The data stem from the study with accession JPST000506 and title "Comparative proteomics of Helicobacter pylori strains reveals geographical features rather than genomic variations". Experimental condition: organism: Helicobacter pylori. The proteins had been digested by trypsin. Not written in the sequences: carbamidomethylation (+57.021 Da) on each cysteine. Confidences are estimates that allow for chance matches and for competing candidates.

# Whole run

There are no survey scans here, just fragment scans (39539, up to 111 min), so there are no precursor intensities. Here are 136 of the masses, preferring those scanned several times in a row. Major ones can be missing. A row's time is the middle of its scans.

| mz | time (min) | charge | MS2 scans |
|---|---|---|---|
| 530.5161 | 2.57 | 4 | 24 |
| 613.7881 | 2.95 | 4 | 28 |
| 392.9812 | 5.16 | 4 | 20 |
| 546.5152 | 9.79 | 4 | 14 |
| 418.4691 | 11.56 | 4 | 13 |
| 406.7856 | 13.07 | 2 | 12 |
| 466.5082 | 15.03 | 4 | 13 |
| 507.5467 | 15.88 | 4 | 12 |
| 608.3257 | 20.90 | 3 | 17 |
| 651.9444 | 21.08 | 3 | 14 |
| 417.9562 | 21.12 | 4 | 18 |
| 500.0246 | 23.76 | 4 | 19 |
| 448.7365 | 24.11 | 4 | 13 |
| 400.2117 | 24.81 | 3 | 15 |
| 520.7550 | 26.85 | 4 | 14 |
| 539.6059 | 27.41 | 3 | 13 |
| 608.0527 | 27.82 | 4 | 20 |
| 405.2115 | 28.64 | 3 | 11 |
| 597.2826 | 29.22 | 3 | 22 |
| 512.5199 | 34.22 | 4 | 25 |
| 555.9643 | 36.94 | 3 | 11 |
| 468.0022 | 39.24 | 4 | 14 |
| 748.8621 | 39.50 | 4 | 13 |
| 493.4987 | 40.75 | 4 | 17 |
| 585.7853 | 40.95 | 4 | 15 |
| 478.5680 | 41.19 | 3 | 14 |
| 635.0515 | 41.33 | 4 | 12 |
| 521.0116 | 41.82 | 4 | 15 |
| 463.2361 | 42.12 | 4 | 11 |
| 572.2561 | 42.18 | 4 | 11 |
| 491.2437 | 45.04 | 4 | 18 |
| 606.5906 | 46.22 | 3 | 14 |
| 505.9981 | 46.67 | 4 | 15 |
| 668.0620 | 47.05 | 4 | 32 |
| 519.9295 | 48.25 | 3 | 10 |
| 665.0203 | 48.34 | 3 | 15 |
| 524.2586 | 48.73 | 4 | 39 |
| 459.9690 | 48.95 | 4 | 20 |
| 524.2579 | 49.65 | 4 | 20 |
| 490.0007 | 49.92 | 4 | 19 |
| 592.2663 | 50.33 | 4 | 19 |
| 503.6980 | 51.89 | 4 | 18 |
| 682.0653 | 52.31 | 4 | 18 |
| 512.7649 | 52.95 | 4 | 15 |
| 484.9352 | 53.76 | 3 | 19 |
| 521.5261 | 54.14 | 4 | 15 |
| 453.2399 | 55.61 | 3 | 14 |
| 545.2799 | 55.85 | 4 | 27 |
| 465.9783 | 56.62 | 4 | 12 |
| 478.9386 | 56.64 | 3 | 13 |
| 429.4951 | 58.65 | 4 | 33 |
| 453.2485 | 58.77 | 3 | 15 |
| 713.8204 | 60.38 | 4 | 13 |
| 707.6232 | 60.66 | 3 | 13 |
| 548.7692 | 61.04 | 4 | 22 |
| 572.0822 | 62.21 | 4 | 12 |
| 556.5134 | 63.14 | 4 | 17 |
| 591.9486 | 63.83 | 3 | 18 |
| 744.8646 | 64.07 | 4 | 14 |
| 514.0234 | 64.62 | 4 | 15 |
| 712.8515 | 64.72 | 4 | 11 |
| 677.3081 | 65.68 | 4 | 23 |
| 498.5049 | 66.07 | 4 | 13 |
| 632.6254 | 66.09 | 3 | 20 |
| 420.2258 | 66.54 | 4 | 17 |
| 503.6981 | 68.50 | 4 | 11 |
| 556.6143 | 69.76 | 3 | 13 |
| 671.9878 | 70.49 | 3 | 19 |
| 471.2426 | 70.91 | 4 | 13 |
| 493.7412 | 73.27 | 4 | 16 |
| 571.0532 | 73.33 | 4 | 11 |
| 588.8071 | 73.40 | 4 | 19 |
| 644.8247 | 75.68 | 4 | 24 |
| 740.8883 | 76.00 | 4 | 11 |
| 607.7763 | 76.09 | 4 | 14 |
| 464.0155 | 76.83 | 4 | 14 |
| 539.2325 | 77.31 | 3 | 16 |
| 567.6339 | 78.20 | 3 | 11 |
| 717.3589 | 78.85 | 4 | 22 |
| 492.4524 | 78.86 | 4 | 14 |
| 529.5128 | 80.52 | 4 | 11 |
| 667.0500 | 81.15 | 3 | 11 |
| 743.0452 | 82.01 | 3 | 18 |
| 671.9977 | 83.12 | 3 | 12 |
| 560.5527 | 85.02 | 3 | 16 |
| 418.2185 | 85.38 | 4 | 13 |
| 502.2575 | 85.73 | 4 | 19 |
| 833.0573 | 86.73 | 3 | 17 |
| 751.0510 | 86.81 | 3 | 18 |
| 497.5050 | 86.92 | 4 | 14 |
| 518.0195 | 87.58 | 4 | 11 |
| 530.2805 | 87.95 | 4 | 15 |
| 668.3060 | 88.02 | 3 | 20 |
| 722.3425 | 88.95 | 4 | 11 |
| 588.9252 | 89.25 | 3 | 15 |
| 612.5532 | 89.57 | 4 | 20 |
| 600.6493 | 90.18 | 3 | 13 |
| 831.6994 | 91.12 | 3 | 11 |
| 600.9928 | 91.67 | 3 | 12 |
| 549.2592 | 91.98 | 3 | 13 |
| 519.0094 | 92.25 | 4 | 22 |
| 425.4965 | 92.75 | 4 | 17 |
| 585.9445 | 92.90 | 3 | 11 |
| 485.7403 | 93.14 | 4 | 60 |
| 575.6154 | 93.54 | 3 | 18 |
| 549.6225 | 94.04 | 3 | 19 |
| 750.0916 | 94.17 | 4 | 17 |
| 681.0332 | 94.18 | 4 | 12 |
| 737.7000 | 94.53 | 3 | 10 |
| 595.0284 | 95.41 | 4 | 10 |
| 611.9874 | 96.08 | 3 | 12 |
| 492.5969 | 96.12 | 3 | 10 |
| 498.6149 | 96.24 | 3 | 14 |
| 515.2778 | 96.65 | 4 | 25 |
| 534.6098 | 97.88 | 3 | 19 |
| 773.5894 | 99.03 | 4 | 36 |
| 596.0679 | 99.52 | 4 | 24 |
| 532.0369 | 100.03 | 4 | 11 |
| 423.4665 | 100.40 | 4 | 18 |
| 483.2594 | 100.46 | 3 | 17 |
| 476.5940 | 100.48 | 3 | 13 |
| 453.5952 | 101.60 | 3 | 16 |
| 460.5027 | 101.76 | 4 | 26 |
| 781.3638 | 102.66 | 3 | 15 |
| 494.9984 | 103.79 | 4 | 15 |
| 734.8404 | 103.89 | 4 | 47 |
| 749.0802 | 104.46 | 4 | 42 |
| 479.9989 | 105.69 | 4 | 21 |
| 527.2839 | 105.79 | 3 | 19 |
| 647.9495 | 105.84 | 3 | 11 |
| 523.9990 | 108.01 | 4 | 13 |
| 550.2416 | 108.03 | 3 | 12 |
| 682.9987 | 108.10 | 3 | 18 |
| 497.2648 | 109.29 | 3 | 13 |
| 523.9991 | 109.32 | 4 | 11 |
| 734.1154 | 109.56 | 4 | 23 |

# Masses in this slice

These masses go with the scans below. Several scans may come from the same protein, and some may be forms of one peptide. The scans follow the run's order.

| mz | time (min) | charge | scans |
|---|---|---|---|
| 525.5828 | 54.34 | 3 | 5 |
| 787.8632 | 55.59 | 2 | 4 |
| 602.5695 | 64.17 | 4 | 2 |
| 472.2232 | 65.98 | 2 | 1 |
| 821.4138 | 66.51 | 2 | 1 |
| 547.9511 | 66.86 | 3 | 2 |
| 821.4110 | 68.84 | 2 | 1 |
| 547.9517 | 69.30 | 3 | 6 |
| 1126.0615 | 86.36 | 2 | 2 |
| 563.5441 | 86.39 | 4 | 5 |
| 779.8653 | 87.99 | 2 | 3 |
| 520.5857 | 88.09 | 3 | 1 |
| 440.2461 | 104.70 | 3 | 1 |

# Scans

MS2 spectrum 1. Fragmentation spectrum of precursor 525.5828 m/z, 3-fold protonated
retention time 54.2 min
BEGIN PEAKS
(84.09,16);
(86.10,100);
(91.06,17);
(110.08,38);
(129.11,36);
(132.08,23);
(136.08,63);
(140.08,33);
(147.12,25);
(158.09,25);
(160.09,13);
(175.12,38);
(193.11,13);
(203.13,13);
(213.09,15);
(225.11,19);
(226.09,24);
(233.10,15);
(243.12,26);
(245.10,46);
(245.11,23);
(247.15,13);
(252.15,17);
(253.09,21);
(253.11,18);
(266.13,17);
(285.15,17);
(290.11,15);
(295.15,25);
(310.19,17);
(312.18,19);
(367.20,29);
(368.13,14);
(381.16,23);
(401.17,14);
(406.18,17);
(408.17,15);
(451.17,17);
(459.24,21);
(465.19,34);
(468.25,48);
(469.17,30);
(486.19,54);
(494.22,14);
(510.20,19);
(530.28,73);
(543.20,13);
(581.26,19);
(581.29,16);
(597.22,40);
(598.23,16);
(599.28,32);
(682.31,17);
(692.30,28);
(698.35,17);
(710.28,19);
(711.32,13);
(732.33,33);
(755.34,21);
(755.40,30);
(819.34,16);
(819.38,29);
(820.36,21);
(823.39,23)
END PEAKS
Ion assignments: y1 +K = 147.12, y2 +Y = 310.19, y3 +G = 367.20, y4 +T = 468.25, y5 +M = 599.28, y6 +V = 698.35, y7 +G = 755.40, b2 +NQ = 243.12, b7 = 820.36, y5-H2O = 581.29, b2-NH3 = 226.09, b4-H2O = 469.17, a3 = 312.18
Top candidate: NQPM[+15.9949]YGLGVMTGYK
Confidence in the match: very strong

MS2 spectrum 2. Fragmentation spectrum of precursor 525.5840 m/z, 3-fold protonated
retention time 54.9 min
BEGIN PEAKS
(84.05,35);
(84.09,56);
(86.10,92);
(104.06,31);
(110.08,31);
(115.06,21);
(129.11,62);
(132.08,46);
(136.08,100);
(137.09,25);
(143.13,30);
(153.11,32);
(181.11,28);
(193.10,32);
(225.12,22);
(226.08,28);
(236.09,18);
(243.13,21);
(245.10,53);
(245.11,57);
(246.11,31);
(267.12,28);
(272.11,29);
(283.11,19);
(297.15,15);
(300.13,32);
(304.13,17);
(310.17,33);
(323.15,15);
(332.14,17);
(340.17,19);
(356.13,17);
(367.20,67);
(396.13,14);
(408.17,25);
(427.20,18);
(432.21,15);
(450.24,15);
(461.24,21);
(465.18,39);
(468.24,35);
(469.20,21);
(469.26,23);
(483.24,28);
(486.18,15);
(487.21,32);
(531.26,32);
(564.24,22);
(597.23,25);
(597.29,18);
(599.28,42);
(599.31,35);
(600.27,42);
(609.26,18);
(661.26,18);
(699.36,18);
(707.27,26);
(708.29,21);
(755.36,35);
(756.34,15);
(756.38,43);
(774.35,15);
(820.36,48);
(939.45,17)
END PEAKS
The same precursor as scan 1. Recurring here: scan 1's b7, y3, y4 and y5.
Ion assignments: y2 +YK = 310.17, y3 +G = 367.20, y4 +T = 468.24, y5 +M = 599.28, y7 +GV = 755.36, b3 +NQP = 340.17, b4 +M[+15.9949] = 487.21, b6 +YG = 707.27, b7 +L = 820.36, y4-H2O = 450.24, y11-H2O++ = 609.26, b2-NH3 = 226.08, b4-H2O = 469.20, internal PM[+15.9949]YG = 465.18
Top candidate: NQPM[+15.9949]YGLGVMTGYK
Confidence in the match: very strong

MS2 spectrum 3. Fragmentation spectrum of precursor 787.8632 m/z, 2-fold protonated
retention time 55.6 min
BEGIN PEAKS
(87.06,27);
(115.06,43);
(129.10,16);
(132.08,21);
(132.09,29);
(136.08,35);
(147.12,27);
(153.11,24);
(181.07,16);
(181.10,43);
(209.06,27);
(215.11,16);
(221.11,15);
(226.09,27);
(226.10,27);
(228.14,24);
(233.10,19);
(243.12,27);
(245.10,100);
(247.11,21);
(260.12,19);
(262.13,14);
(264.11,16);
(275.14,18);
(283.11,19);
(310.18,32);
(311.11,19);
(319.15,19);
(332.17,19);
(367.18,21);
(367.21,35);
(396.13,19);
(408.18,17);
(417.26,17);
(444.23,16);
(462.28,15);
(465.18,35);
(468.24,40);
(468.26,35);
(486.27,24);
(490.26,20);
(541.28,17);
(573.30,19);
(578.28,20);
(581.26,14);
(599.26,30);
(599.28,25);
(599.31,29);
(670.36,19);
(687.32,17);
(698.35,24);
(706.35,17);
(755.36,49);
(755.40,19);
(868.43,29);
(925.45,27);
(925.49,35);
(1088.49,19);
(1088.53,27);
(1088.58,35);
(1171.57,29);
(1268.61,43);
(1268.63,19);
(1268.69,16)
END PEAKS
The same neutral mass as scan 1, at another charge. Recurring here: scan 1's b2, y2, y3, y4, y5 and y6.
Ion assignments: y2 +YK = 310.18, y3 +G = 367.21, y4 +T = 468.24, y5 +M = 599.28, y6 +V = 698.35, y7 +G = 755.36, y8 +L = 868.43, y9 +G = 925.49, y10 +Y = 1088.53, b2 +NQ = 243.12, y1-H2O = 129.10, y5-H2O = 581.26, y11-CH4SO = 1171.57, y12-CH4SO = 1268.63, b2-NH3 = 226.09, a2 = 215.11, internal PM[+15.9949]YG = 465.18
Top candidate: NQPM[+15.9949]YGLGVMTGYK
Confidence in the match: very strong

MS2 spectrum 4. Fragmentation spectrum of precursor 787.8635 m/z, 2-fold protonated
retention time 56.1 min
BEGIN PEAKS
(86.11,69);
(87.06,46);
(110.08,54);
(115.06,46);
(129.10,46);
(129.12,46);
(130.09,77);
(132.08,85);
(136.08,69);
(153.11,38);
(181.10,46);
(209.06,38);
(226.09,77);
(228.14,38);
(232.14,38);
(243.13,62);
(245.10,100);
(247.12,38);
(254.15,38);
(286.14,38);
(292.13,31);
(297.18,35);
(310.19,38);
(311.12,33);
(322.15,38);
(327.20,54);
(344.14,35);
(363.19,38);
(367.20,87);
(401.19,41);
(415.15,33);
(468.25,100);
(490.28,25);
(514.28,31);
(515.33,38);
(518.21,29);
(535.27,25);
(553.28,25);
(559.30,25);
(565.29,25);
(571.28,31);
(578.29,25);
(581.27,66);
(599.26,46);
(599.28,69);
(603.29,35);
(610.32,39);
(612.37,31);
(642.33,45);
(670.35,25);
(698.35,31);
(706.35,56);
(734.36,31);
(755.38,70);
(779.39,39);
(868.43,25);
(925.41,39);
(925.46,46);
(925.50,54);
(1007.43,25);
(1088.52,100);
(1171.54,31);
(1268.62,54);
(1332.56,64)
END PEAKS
Same precursor as scan 3. Shared peaks include scan 3's y2, y4, y5, y6, y8, y9 and y10.
Ion assignments: y2 +YK = 310.19, y3 +G = 367.20, y4 +T = 468.25, y5 +M = 599.28, y6 +V = 698.35, y7 +G = 755.38, y8 +L = 868.43, y9 +G = 925.50, y10 +Y = 1088.52, y1-H2O = 129.10, y5-H2O = 581.27, y12-CH4SO = 1268.62, b2-NH3 = 226.09, b3-H2O = 322.15, internal GLG = 228.14, internal GLGV = 327.20
Top candidate: NQPM[+15.9949]YGLGVMTGYK
Confidence in the match: very strong

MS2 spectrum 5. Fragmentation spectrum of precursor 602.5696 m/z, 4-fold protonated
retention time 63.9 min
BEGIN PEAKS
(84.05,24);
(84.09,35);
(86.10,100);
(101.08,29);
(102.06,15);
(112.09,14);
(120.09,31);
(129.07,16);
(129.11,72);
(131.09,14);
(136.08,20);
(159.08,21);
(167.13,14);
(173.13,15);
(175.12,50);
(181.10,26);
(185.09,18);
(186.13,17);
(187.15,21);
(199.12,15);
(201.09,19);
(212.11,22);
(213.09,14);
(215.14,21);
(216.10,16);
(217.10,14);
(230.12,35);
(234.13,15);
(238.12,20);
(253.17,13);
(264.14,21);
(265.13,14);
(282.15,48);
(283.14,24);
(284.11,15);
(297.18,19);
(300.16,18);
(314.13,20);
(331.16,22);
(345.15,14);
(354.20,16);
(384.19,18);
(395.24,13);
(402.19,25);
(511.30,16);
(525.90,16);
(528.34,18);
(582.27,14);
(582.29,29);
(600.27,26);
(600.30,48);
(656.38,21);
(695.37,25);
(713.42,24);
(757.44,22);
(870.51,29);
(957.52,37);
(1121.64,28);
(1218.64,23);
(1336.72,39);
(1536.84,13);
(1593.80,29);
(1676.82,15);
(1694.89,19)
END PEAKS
Ion assignments: y1 +R = 175.12, y9 = 1121.64, y11 +TN = 1336.72, y13 +AE = 1536.84, y14 +G = 1593.80, y15 +T = 1694.89, b6 = 600.30, y4-NH3 = 528.34, y5-NH3 = 656.38, y6-NH3 = 757.44, y7-NH3 = 870.51, y8-NH3 = 957.52, y10-NH3 = 1218.64, y15-H2O = 1676.82, b3-H2O = 283.14, b3-NH3 = 284.11, b6-H2O = 582.29, b7-H2O = 695.37, internal TGA-H2O = 212.11, internal TGA = 230.12, internal TQT = 331.16
Top candidate: DGKPTTITGAETNFSLTQTLRR
Confidence in the match: strong

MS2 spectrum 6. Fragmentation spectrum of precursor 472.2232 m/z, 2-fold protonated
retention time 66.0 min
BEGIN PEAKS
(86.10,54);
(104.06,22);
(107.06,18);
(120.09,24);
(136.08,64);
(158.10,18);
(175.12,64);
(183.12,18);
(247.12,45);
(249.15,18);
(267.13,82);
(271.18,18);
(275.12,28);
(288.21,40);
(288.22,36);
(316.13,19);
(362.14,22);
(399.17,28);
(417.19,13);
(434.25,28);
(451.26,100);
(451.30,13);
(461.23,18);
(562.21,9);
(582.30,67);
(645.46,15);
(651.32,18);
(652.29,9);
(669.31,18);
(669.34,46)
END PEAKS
Ion assignments: y1 +R = 175.12, y2 +L = 288.21, y3 +Y = 451.26, y4 +M = 582.30, y5 +S = 669.34, b3 +[-17.0265]-QYS = 362.14, y2-NH3 = 271.18, y3-NH3 = 434.25, y5-H2O = 651.32, y5-NH3 = 652.29, a2 = 247.12
Top candidate: [-17.0265]-QYSMYLR
Confidence in the match: very strong

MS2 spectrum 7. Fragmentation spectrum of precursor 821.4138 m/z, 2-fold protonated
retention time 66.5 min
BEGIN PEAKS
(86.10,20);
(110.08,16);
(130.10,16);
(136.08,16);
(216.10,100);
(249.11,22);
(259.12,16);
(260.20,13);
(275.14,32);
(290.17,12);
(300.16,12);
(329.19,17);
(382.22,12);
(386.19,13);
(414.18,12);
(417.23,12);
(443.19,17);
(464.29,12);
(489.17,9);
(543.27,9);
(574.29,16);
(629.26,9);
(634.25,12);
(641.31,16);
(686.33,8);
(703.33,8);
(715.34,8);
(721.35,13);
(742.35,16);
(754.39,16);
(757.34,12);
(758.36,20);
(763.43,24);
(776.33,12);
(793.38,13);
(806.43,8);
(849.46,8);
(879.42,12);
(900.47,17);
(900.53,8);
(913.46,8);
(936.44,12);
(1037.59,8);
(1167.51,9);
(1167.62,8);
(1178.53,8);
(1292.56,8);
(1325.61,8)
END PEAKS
Ion assignments: y2 +IK = 260.20, y4 +FG = 464.29, y7 +GIE = 763.43, y7++ = 382.22, y8 +H = 900.47, y9 +H = 1037.59, b2 +TN = 216.10, b3 +I = 329.19, b6 +FEH = 742.35, b7 +H = 879.42, b8 +G = 936.44, b10 +IE = 1178.53, b11 +F = 1325.61, internal GIE = 300.16, internal FEH = 414.18
Top candidate: TNIFEHHGIEFGIK
Confidence in the match: very strong

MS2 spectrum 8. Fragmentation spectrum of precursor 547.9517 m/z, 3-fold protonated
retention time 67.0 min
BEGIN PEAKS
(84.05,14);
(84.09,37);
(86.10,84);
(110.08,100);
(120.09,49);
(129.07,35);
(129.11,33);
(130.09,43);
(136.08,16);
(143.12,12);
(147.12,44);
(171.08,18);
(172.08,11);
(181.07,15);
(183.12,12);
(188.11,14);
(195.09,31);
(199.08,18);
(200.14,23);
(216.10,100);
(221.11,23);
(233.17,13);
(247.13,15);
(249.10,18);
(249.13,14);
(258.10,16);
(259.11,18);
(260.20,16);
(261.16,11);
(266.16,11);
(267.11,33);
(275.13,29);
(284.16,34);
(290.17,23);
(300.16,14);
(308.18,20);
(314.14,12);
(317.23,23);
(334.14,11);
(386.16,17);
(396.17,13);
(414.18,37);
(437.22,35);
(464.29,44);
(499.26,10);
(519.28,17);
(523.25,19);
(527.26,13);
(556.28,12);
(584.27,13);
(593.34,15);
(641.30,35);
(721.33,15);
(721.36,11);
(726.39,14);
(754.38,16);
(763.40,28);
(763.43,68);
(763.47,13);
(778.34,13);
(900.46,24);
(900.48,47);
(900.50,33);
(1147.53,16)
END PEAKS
Same neutral mass as scan 7, in a different charge state. Shared peaks include scan 7's b2, y2, y4 and y7.
Ion assignments: y1 +K = 147.12, y2 +I = 260.20, y3 +G = 317.23, y4 +F = 464.29, y5 +E = 593.34, y7 +GI = 763.43, y8 +H = 900.50, y9++ +H = 519.28, b2 +TN = 216.10, y1-NH3 = 130.09, b2-NH3 = 199.08, a2 = 188.11, internal GIE = 300.16, internal HGI = 308.18, internal EFG = 334.14, internal FEH-H2O = 396.17, internal FEH = 414.18, internal HGIE = 437.22, internal IFEH = 527.26
Top candidate: TNIFEHHGIEFGIK
Confidence in the match: very strong

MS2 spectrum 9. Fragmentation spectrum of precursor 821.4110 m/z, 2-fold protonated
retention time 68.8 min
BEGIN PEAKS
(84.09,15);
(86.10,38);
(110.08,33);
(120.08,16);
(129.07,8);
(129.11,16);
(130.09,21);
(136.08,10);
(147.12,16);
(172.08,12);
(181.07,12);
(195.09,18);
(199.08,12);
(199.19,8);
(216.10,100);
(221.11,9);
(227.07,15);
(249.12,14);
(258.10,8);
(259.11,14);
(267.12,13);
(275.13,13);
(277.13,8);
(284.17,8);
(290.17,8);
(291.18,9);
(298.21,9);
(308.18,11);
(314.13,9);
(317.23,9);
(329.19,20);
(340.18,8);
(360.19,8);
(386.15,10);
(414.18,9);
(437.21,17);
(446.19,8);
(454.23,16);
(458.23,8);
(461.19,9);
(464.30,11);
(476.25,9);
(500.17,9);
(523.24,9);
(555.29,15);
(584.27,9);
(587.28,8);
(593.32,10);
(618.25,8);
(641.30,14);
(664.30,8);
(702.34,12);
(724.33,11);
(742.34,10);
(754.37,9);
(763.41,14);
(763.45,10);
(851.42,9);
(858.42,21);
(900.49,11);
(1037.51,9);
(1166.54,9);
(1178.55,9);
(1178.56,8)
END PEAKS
Same precursor as scan 7, but 2 min later. Recurring here: that scan's b2, b3, b6 and y4.
Ion assignments: y1 +K = 147.12, y3 +GI = 317.23, y4 +F = 464.30, y5 +E = 593.32, y7 +GI = 763.45, y8 +H = 900.49, y9 +H = 1037.51, b2 +TN = 216.10, b3 +I = 329.19, b4 +F = 476.25, b6 +EH = 742.34, b10 = 1178.56, y1-NH3 = 130.09, b2-NH3 = 199.08, b4-H2O = 458.23, b5-H2O = 587.28, b6-H2O = 724.33, internal FEH = 414.18, internal HGIE = 437.21, internal EHHG = 461.19, imm(F) = 120.08
Top candidate: TNIFEHHGIEFGIK
Confidence in the match: very strong

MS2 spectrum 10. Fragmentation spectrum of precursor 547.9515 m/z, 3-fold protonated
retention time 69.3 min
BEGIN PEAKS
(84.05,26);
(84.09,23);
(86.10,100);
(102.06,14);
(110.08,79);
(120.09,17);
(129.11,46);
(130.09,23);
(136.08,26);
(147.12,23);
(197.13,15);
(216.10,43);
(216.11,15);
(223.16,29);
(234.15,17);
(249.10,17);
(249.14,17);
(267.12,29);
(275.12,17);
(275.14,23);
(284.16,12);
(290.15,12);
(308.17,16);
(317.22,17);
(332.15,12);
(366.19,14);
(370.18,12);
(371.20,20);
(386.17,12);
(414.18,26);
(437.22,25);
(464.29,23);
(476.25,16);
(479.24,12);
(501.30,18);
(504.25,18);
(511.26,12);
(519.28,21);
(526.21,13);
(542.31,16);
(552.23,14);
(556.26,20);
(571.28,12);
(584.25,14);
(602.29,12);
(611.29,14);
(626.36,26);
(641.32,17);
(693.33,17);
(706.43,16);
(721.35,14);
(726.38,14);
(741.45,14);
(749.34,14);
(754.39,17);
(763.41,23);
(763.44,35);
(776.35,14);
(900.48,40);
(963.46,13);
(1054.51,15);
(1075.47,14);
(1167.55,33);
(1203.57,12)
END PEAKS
The same precursor as scan 8, but 2 min later. Recurring here: scan 8's b2, y3, y4, y7, y8 and y9++.
Ion assignments: y3 +GIK = 317.22, y4 +F = 464.29, y6 +IE = 706.43, y7 +G = 763.44, y8 +H = 900.48, y9++ +H = 519.28, b2 +TN = 216.10, b4 +IF = 476.25
Top candidate: TNIFEHHGIEFGIK
Confidence in the match: very strong

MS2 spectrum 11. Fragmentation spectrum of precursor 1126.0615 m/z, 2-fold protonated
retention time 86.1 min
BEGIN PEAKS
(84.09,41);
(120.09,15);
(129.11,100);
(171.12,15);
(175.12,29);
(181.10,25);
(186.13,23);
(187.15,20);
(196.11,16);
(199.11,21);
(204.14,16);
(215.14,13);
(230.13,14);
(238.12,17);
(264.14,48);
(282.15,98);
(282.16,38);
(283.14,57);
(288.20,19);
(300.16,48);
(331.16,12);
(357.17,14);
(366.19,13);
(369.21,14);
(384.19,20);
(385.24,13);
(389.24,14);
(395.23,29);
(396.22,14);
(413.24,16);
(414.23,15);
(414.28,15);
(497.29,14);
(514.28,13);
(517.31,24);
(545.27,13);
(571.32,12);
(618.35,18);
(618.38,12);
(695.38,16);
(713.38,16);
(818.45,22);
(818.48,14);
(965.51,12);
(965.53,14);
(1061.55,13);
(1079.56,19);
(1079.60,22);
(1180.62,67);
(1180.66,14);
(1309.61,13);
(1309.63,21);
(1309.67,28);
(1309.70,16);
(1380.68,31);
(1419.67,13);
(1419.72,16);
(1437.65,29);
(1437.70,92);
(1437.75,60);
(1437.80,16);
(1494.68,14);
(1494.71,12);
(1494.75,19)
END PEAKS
Ion assignments: y1 +R = 175.12, y2 +L = 288.20, y3 +T = 389.24, y4 +Q = 517.31, y5 +T = 618.35, y7 +SL = 818.48, y8 +F = 965.53, y9 +N = 1079.60, y10 +T = 1180.62, y11 +E = 1309.67, y12 +A = 1380.68, y13 +G = 1437.75, b7 = 713.38, y9-H2O = 1061.55, y13-H2O = 1419.72, b3-H2O = 283.14, b7-H2O = 695.38, internal TQT = 331.16, internal PTTI = 413.24, internal PTTIT = 514.28
Top candidate: DGKPTTITGAETNFSLTQTLR
Confidence in the match: very strong

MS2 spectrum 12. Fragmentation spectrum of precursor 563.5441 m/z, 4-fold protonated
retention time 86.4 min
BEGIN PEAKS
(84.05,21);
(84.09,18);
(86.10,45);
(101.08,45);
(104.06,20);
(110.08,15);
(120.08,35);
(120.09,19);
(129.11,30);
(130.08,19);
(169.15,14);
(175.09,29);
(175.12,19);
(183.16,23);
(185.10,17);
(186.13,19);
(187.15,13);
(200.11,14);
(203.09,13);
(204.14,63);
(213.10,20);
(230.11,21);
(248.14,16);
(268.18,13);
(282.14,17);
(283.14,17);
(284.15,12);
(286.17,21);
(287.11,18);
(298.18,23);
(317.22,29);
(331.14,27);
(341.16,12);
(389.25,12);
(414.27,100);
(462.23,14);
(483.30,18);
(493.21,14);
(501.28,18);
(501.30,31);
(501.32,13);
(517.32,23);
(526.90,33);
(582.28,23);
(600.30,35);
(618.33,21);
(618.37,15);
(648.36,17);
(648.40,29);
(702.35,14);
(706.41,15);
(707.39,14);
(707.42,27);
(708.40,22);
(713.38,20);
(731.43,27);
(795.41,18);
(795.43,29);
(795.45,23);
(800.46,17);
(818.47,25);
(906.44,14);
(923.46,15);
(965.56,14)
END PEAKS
Same neutral mass as scan 11, in a different charge state and at about the same time. The peaks in common include scan 11's b7, y1, y3, y4 and y7.
Ion assignments: y1 +R = 175.12, y3 +TL = 389.25, y4 +Q = 517.32, y5 +T = 618.37, y6 +L = 731.43, y7 +S = 818.47, y8 +F = 965.56, b6 = 600.30, b7 +I = 713.38, y7-H2O = 800.46, b3-H2O = 283.14, b6-H2O = 582.28, b18-NH3++ = 923.46, imm(E-H2O) = 84.05
Top candidate: DGKPTTITGAETNFSLTQTLR
Confidence in the match: strong
Likely also present: MAQFFSPLGK/2 at m/z 563.29, with y3 = 317.22, b3 = 331.14, y4 = 414.27, y5 = 501.30, y7 = 795.45

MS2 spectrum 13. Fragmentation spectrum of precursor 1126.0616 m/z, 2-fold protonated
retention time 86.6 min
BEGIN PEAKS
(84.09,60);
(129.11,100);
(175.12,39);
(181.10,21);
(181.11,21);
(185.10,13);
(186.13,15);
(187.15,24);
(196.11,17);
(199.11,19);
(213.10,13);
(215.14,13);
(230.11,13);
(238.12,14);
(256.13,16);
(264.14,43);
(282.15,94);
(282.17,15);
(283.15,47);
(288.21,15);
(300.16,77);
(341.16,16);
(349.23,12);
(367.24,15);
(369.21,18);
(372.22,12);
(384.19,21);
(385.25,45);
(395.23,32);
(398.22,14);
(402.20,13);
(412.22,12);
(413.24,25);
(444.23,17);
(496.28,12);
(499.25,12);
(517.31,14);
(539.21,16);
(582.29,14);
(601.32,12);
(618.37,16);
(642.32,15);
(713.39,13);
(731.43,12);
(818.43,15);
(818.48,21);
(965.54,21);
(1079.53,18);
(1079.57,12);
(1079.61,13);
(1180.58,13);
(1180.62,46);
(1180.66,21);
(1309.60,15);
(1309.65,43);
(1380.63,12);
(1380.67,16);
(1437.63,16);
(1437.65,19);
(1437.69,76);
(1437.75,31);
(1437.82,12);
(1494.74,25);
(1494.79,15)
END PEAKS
Same precursor as scan 11. Recurring here: scan 11's y4, y7, y8, y9, y10, y11, y12 and y13.
Ion assignments: y1 +R = 175.12, y4 +QTL = 517.31, y5 +T = 618.37, y6 +L = 731.43, y7 +S = 818.48, y8 +F = 965.54, y9 +N = 1079.57, y10 +T = 1180.62, y11 +E = 1309.65, y12 +A = 1380.67, y13 +G = 1437.75, b4 = 398.22, b5 +T = 499.25, b7 +TI = 713.39, y3-NH3 = 372.22, y5-NH3 = 601.32, b3-H2O = 283.15, b6-H2O = 582.29, internal TGA = 230.11, internal PTTI = 413.24, imm(R) = 129.11
Top candidate: DGKPTTITGAETNFSLTQTLR
Confidence in the match: very strong

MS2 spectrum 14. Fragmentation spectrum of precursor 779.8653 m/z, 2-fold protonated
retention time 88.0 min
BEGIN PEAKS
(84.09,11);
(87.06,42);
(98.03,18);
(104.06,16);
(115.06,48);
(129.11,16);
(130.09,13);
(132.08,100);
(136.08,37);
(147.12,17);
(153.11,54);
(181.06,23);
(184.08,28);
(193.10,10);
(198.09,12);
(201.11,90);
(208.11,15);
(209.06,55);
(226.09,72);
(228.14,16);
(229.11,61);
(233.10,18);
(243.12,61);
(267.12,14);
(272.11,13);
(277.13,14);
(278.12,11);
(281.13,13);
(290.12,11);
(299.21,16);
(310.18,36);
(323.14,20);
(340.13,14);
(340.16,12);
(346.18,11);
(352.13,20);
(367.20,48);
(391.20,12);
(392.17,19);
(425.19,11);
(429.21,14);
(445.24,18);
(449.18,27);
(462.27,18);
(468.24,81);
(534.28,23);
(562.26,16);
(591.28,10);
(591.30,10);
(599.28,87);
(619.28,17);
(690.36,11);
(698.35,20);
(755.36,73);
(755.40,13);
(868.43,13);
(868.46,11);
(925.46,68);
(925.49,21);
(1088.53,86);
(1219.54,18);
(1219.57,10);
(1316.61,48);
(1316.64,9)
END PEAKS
Relative to scan 3, this peptide measures about 16.00 Da lighter. Recurring here: scan 3's b2, y2, y4, y5, y6, y7, y9 and y10.
Ion assignments: y2 +YK = 310.18, y3 +G = 367.20, y4 +T = 468.24, y5 +M = 599.28, y6 +V = 698.35, y7 +G = 755.36, y8 +L = 868.46, y9 +G = 925.49, y10 +Y = 1088.53, y11 +M = 1219.57, y12 +P = 1316.64, b2 +NQ = 243.12, b3 +P = 340.16, y1-NH3 = 130.09, b2-NH3 = 226.09, b3-NH3 = 323.14, internal GLG = 228.14, internal MTG-H2O = 272.11, internal MTG = 290.12, internal MYG = 352.13, internal PMY = 392.17, internal PMYG = 449.18, internal PMYGL = 562.26, internal PMYGLG = 619.28
Top candidate: NQPMYGLGVMTGYK
Confidence in the match: very strong

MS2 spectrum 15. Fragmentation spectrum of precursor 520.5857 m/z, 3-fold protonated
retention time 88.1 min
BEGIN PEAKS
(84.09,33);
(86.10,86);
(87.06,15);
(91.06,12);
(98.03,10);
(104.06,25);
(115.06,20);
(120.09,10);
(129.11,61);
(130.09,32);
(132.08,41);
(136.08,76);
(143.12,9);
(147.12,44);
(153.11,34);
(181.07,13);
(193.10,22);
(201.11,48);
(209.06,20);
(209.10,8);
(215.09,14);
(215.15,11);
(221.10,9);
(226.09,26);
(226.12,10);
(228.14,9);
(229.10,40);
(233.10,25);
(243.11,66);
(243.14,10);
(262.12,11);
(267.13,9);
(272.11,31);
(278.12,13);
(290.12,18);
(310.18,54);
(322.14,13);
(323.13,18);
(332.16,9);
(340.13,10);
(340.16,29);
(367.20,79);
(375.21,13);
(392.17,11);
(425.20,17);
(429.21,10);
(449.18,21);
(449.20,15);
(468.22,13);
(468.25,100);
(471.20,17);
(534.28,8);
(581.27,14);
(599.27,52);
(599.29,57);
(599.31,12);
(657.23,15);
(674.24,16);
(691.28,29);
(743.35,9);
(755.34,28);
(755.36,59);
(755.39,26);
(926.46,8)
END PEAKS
Ion assignments: y1 +K = 147.12, y2 +Y = 310.18, y3 +G = 367.20, y4 +T = 468.25, y5 +M = 599.29, y7 +GV = 755.36, b2 +NQ = 243.11, b3 +P = 340.16, b4 +M = 471.20, b6 +YG = 691.28, y5-H2O = 581.27, b2-NH3 = 226.09, b3-H2O = 322.14, b3-NH3 = 323.13, b6-NH3 = 674.24, internal VMT = 332.16, internal PMY = 392.17, internal PMYG = 449.18
Top candidate: NQPMYGLGVMTGYK picked at isotope +1
Confidence in the match: very strong

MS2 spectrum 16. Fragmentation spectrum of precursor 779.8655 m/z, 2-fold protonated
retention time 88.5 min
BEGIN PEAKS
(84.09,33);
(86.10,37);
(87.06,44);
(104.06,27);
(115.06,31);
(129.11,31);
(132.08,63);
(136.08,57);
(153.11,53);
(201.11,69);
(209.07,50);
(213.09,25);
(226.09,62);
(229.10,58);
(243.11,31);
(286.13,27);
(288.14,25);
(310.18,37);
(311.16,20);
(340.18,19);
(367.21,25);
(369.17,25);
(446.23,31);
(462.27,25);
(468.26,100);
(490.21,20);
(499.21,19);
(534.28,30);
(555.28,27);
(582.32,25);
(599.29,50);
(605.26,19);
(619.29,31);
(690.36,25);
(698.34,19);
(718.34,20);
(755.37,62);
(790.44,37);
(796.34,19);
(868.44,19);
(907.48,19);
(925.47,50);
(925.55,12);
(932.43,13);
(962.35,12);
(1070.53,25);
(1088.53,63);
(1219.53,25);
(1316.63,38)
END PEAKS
The same precursor as scan 14. The peaks in common include scan 14's y2, y4, y5, y6, y7, y8, y10 and y12.
Ion assignments: y2 +YK = 310.18, y3 +G = 367.21, y4 +T = 468.26, y5 +M = 599.29, y6 +V = 698.34, y7 +G = 755.37, y8 +L = 868.44, y9 +G = 925.47, y10 +Y = 1088.53, y12 +PM = 1316.63, b2 +NQ = 243.11, y9-H2O = 907.48, y10-H2O = 1070.53, b2-NH3 = 226.09, internal GVM = 288.14, internal PMYGLG = 619.29
Top candidate: NQPMYGLGVMTGYK
Confidence in the match: very strong

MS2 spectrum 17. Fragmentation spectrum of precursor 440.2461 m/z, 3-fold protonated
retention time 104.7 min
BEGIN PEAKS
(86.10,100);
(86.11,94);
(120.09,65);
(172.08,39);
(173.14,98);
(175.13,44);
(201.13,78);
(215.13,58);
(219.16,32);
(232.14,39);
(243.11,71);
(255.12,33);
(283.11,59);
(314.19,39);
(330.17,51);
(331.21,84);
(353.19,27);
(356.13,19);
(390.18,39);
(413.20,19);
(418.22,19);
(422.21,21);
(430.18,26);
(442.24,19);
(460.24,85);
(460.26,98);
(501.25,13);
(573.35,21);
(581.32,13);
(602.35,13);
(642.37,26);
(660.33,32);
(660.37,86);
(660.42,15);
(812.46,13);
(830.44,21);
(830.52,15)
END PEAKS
Ion assignments: y1 +R = 175.13, y2 +G = 232.14, y3 +V = 331.21, y4 +E = 460.26, y5 +L = 573.35, y6 +S = 660.37, b2 +NG = 172.08, b3 +A = 243.11, b4 +F = 390.18, y3-NH3 = 314.19, y4-H2O = 442.24, y6-H2O = 642.37, y8-H2O = 812.46, internal SLE = 330.17
Top candidate: NGAFVGISLEVGR
Confidence in the match: very strong

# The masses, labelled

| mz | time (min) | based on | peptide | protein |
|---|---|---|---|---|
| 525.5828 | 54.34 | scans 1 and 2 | NQPM[+15.9949]YGLGVMTGYK | Outer membrane protein (A0AB74KR16) |
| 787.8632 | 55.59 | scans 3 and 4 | NQPM[+15.9949]YGLGVMTGYK | Outer membrane protein (A0AB74KR16) |
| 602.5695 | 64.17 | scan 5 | DGKPTTITGAETNFSLTQTLRR | Outer membrane protein (A0AB74KR16) |
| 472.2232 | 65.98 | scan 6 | [-17.0265]-QYSMYLR | Outer membrane protein (A0AB74KR16) |
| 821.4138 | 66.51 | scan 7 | TNIFEHHGIEFGIK | Outer membrane protein (A0AB74KR16) |
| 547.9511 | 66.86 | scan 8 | TNIFEHHGIEFGIK | Outer membrane protein (A0AB74KR16) |
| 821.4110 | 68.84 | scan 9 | TNIFEHHGIEFGIK | Outer membrane protein (A0AB74KR16) |
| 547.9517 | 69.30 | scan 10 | TNIFEHHGIEFGIK | Outer membrane protein (A0AB74KR16) |
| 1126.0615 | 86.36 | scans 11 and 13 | DGKPTTITGAETNFSLTQTLR | Outer membrane protein (A0AB74KR16) |
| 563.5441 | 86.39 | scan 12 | DGKPTTITGAETNFSLTQTLR | Outer membrane protein (A0AB74KR16) |
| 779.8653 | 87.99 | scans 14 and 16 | NQPMYGLGVMTGYK | Outer membrane protein (A0AB74KR16) |
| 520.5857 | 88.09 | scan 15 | NQPMYGLGVMTGYK picked at isotope +1 | Outer membrane protein (A0AB74KR16) |
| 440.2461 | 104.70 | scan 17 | NGAFVGISLEVGR | Outer membrane protein (A0AB74KR16) |

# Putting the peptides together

- Scans 1, 2, 3, 4, 5, 6, 7, 8, 9, 10, 11, 12, 13, 14, 15, 16 and 17: 6 peptides of Outer membrane protein (EGM89_04190, A0AB74KR16). These scans cover residues 64-76, 150-163, 317-330 and 355-383 of its 388 residues.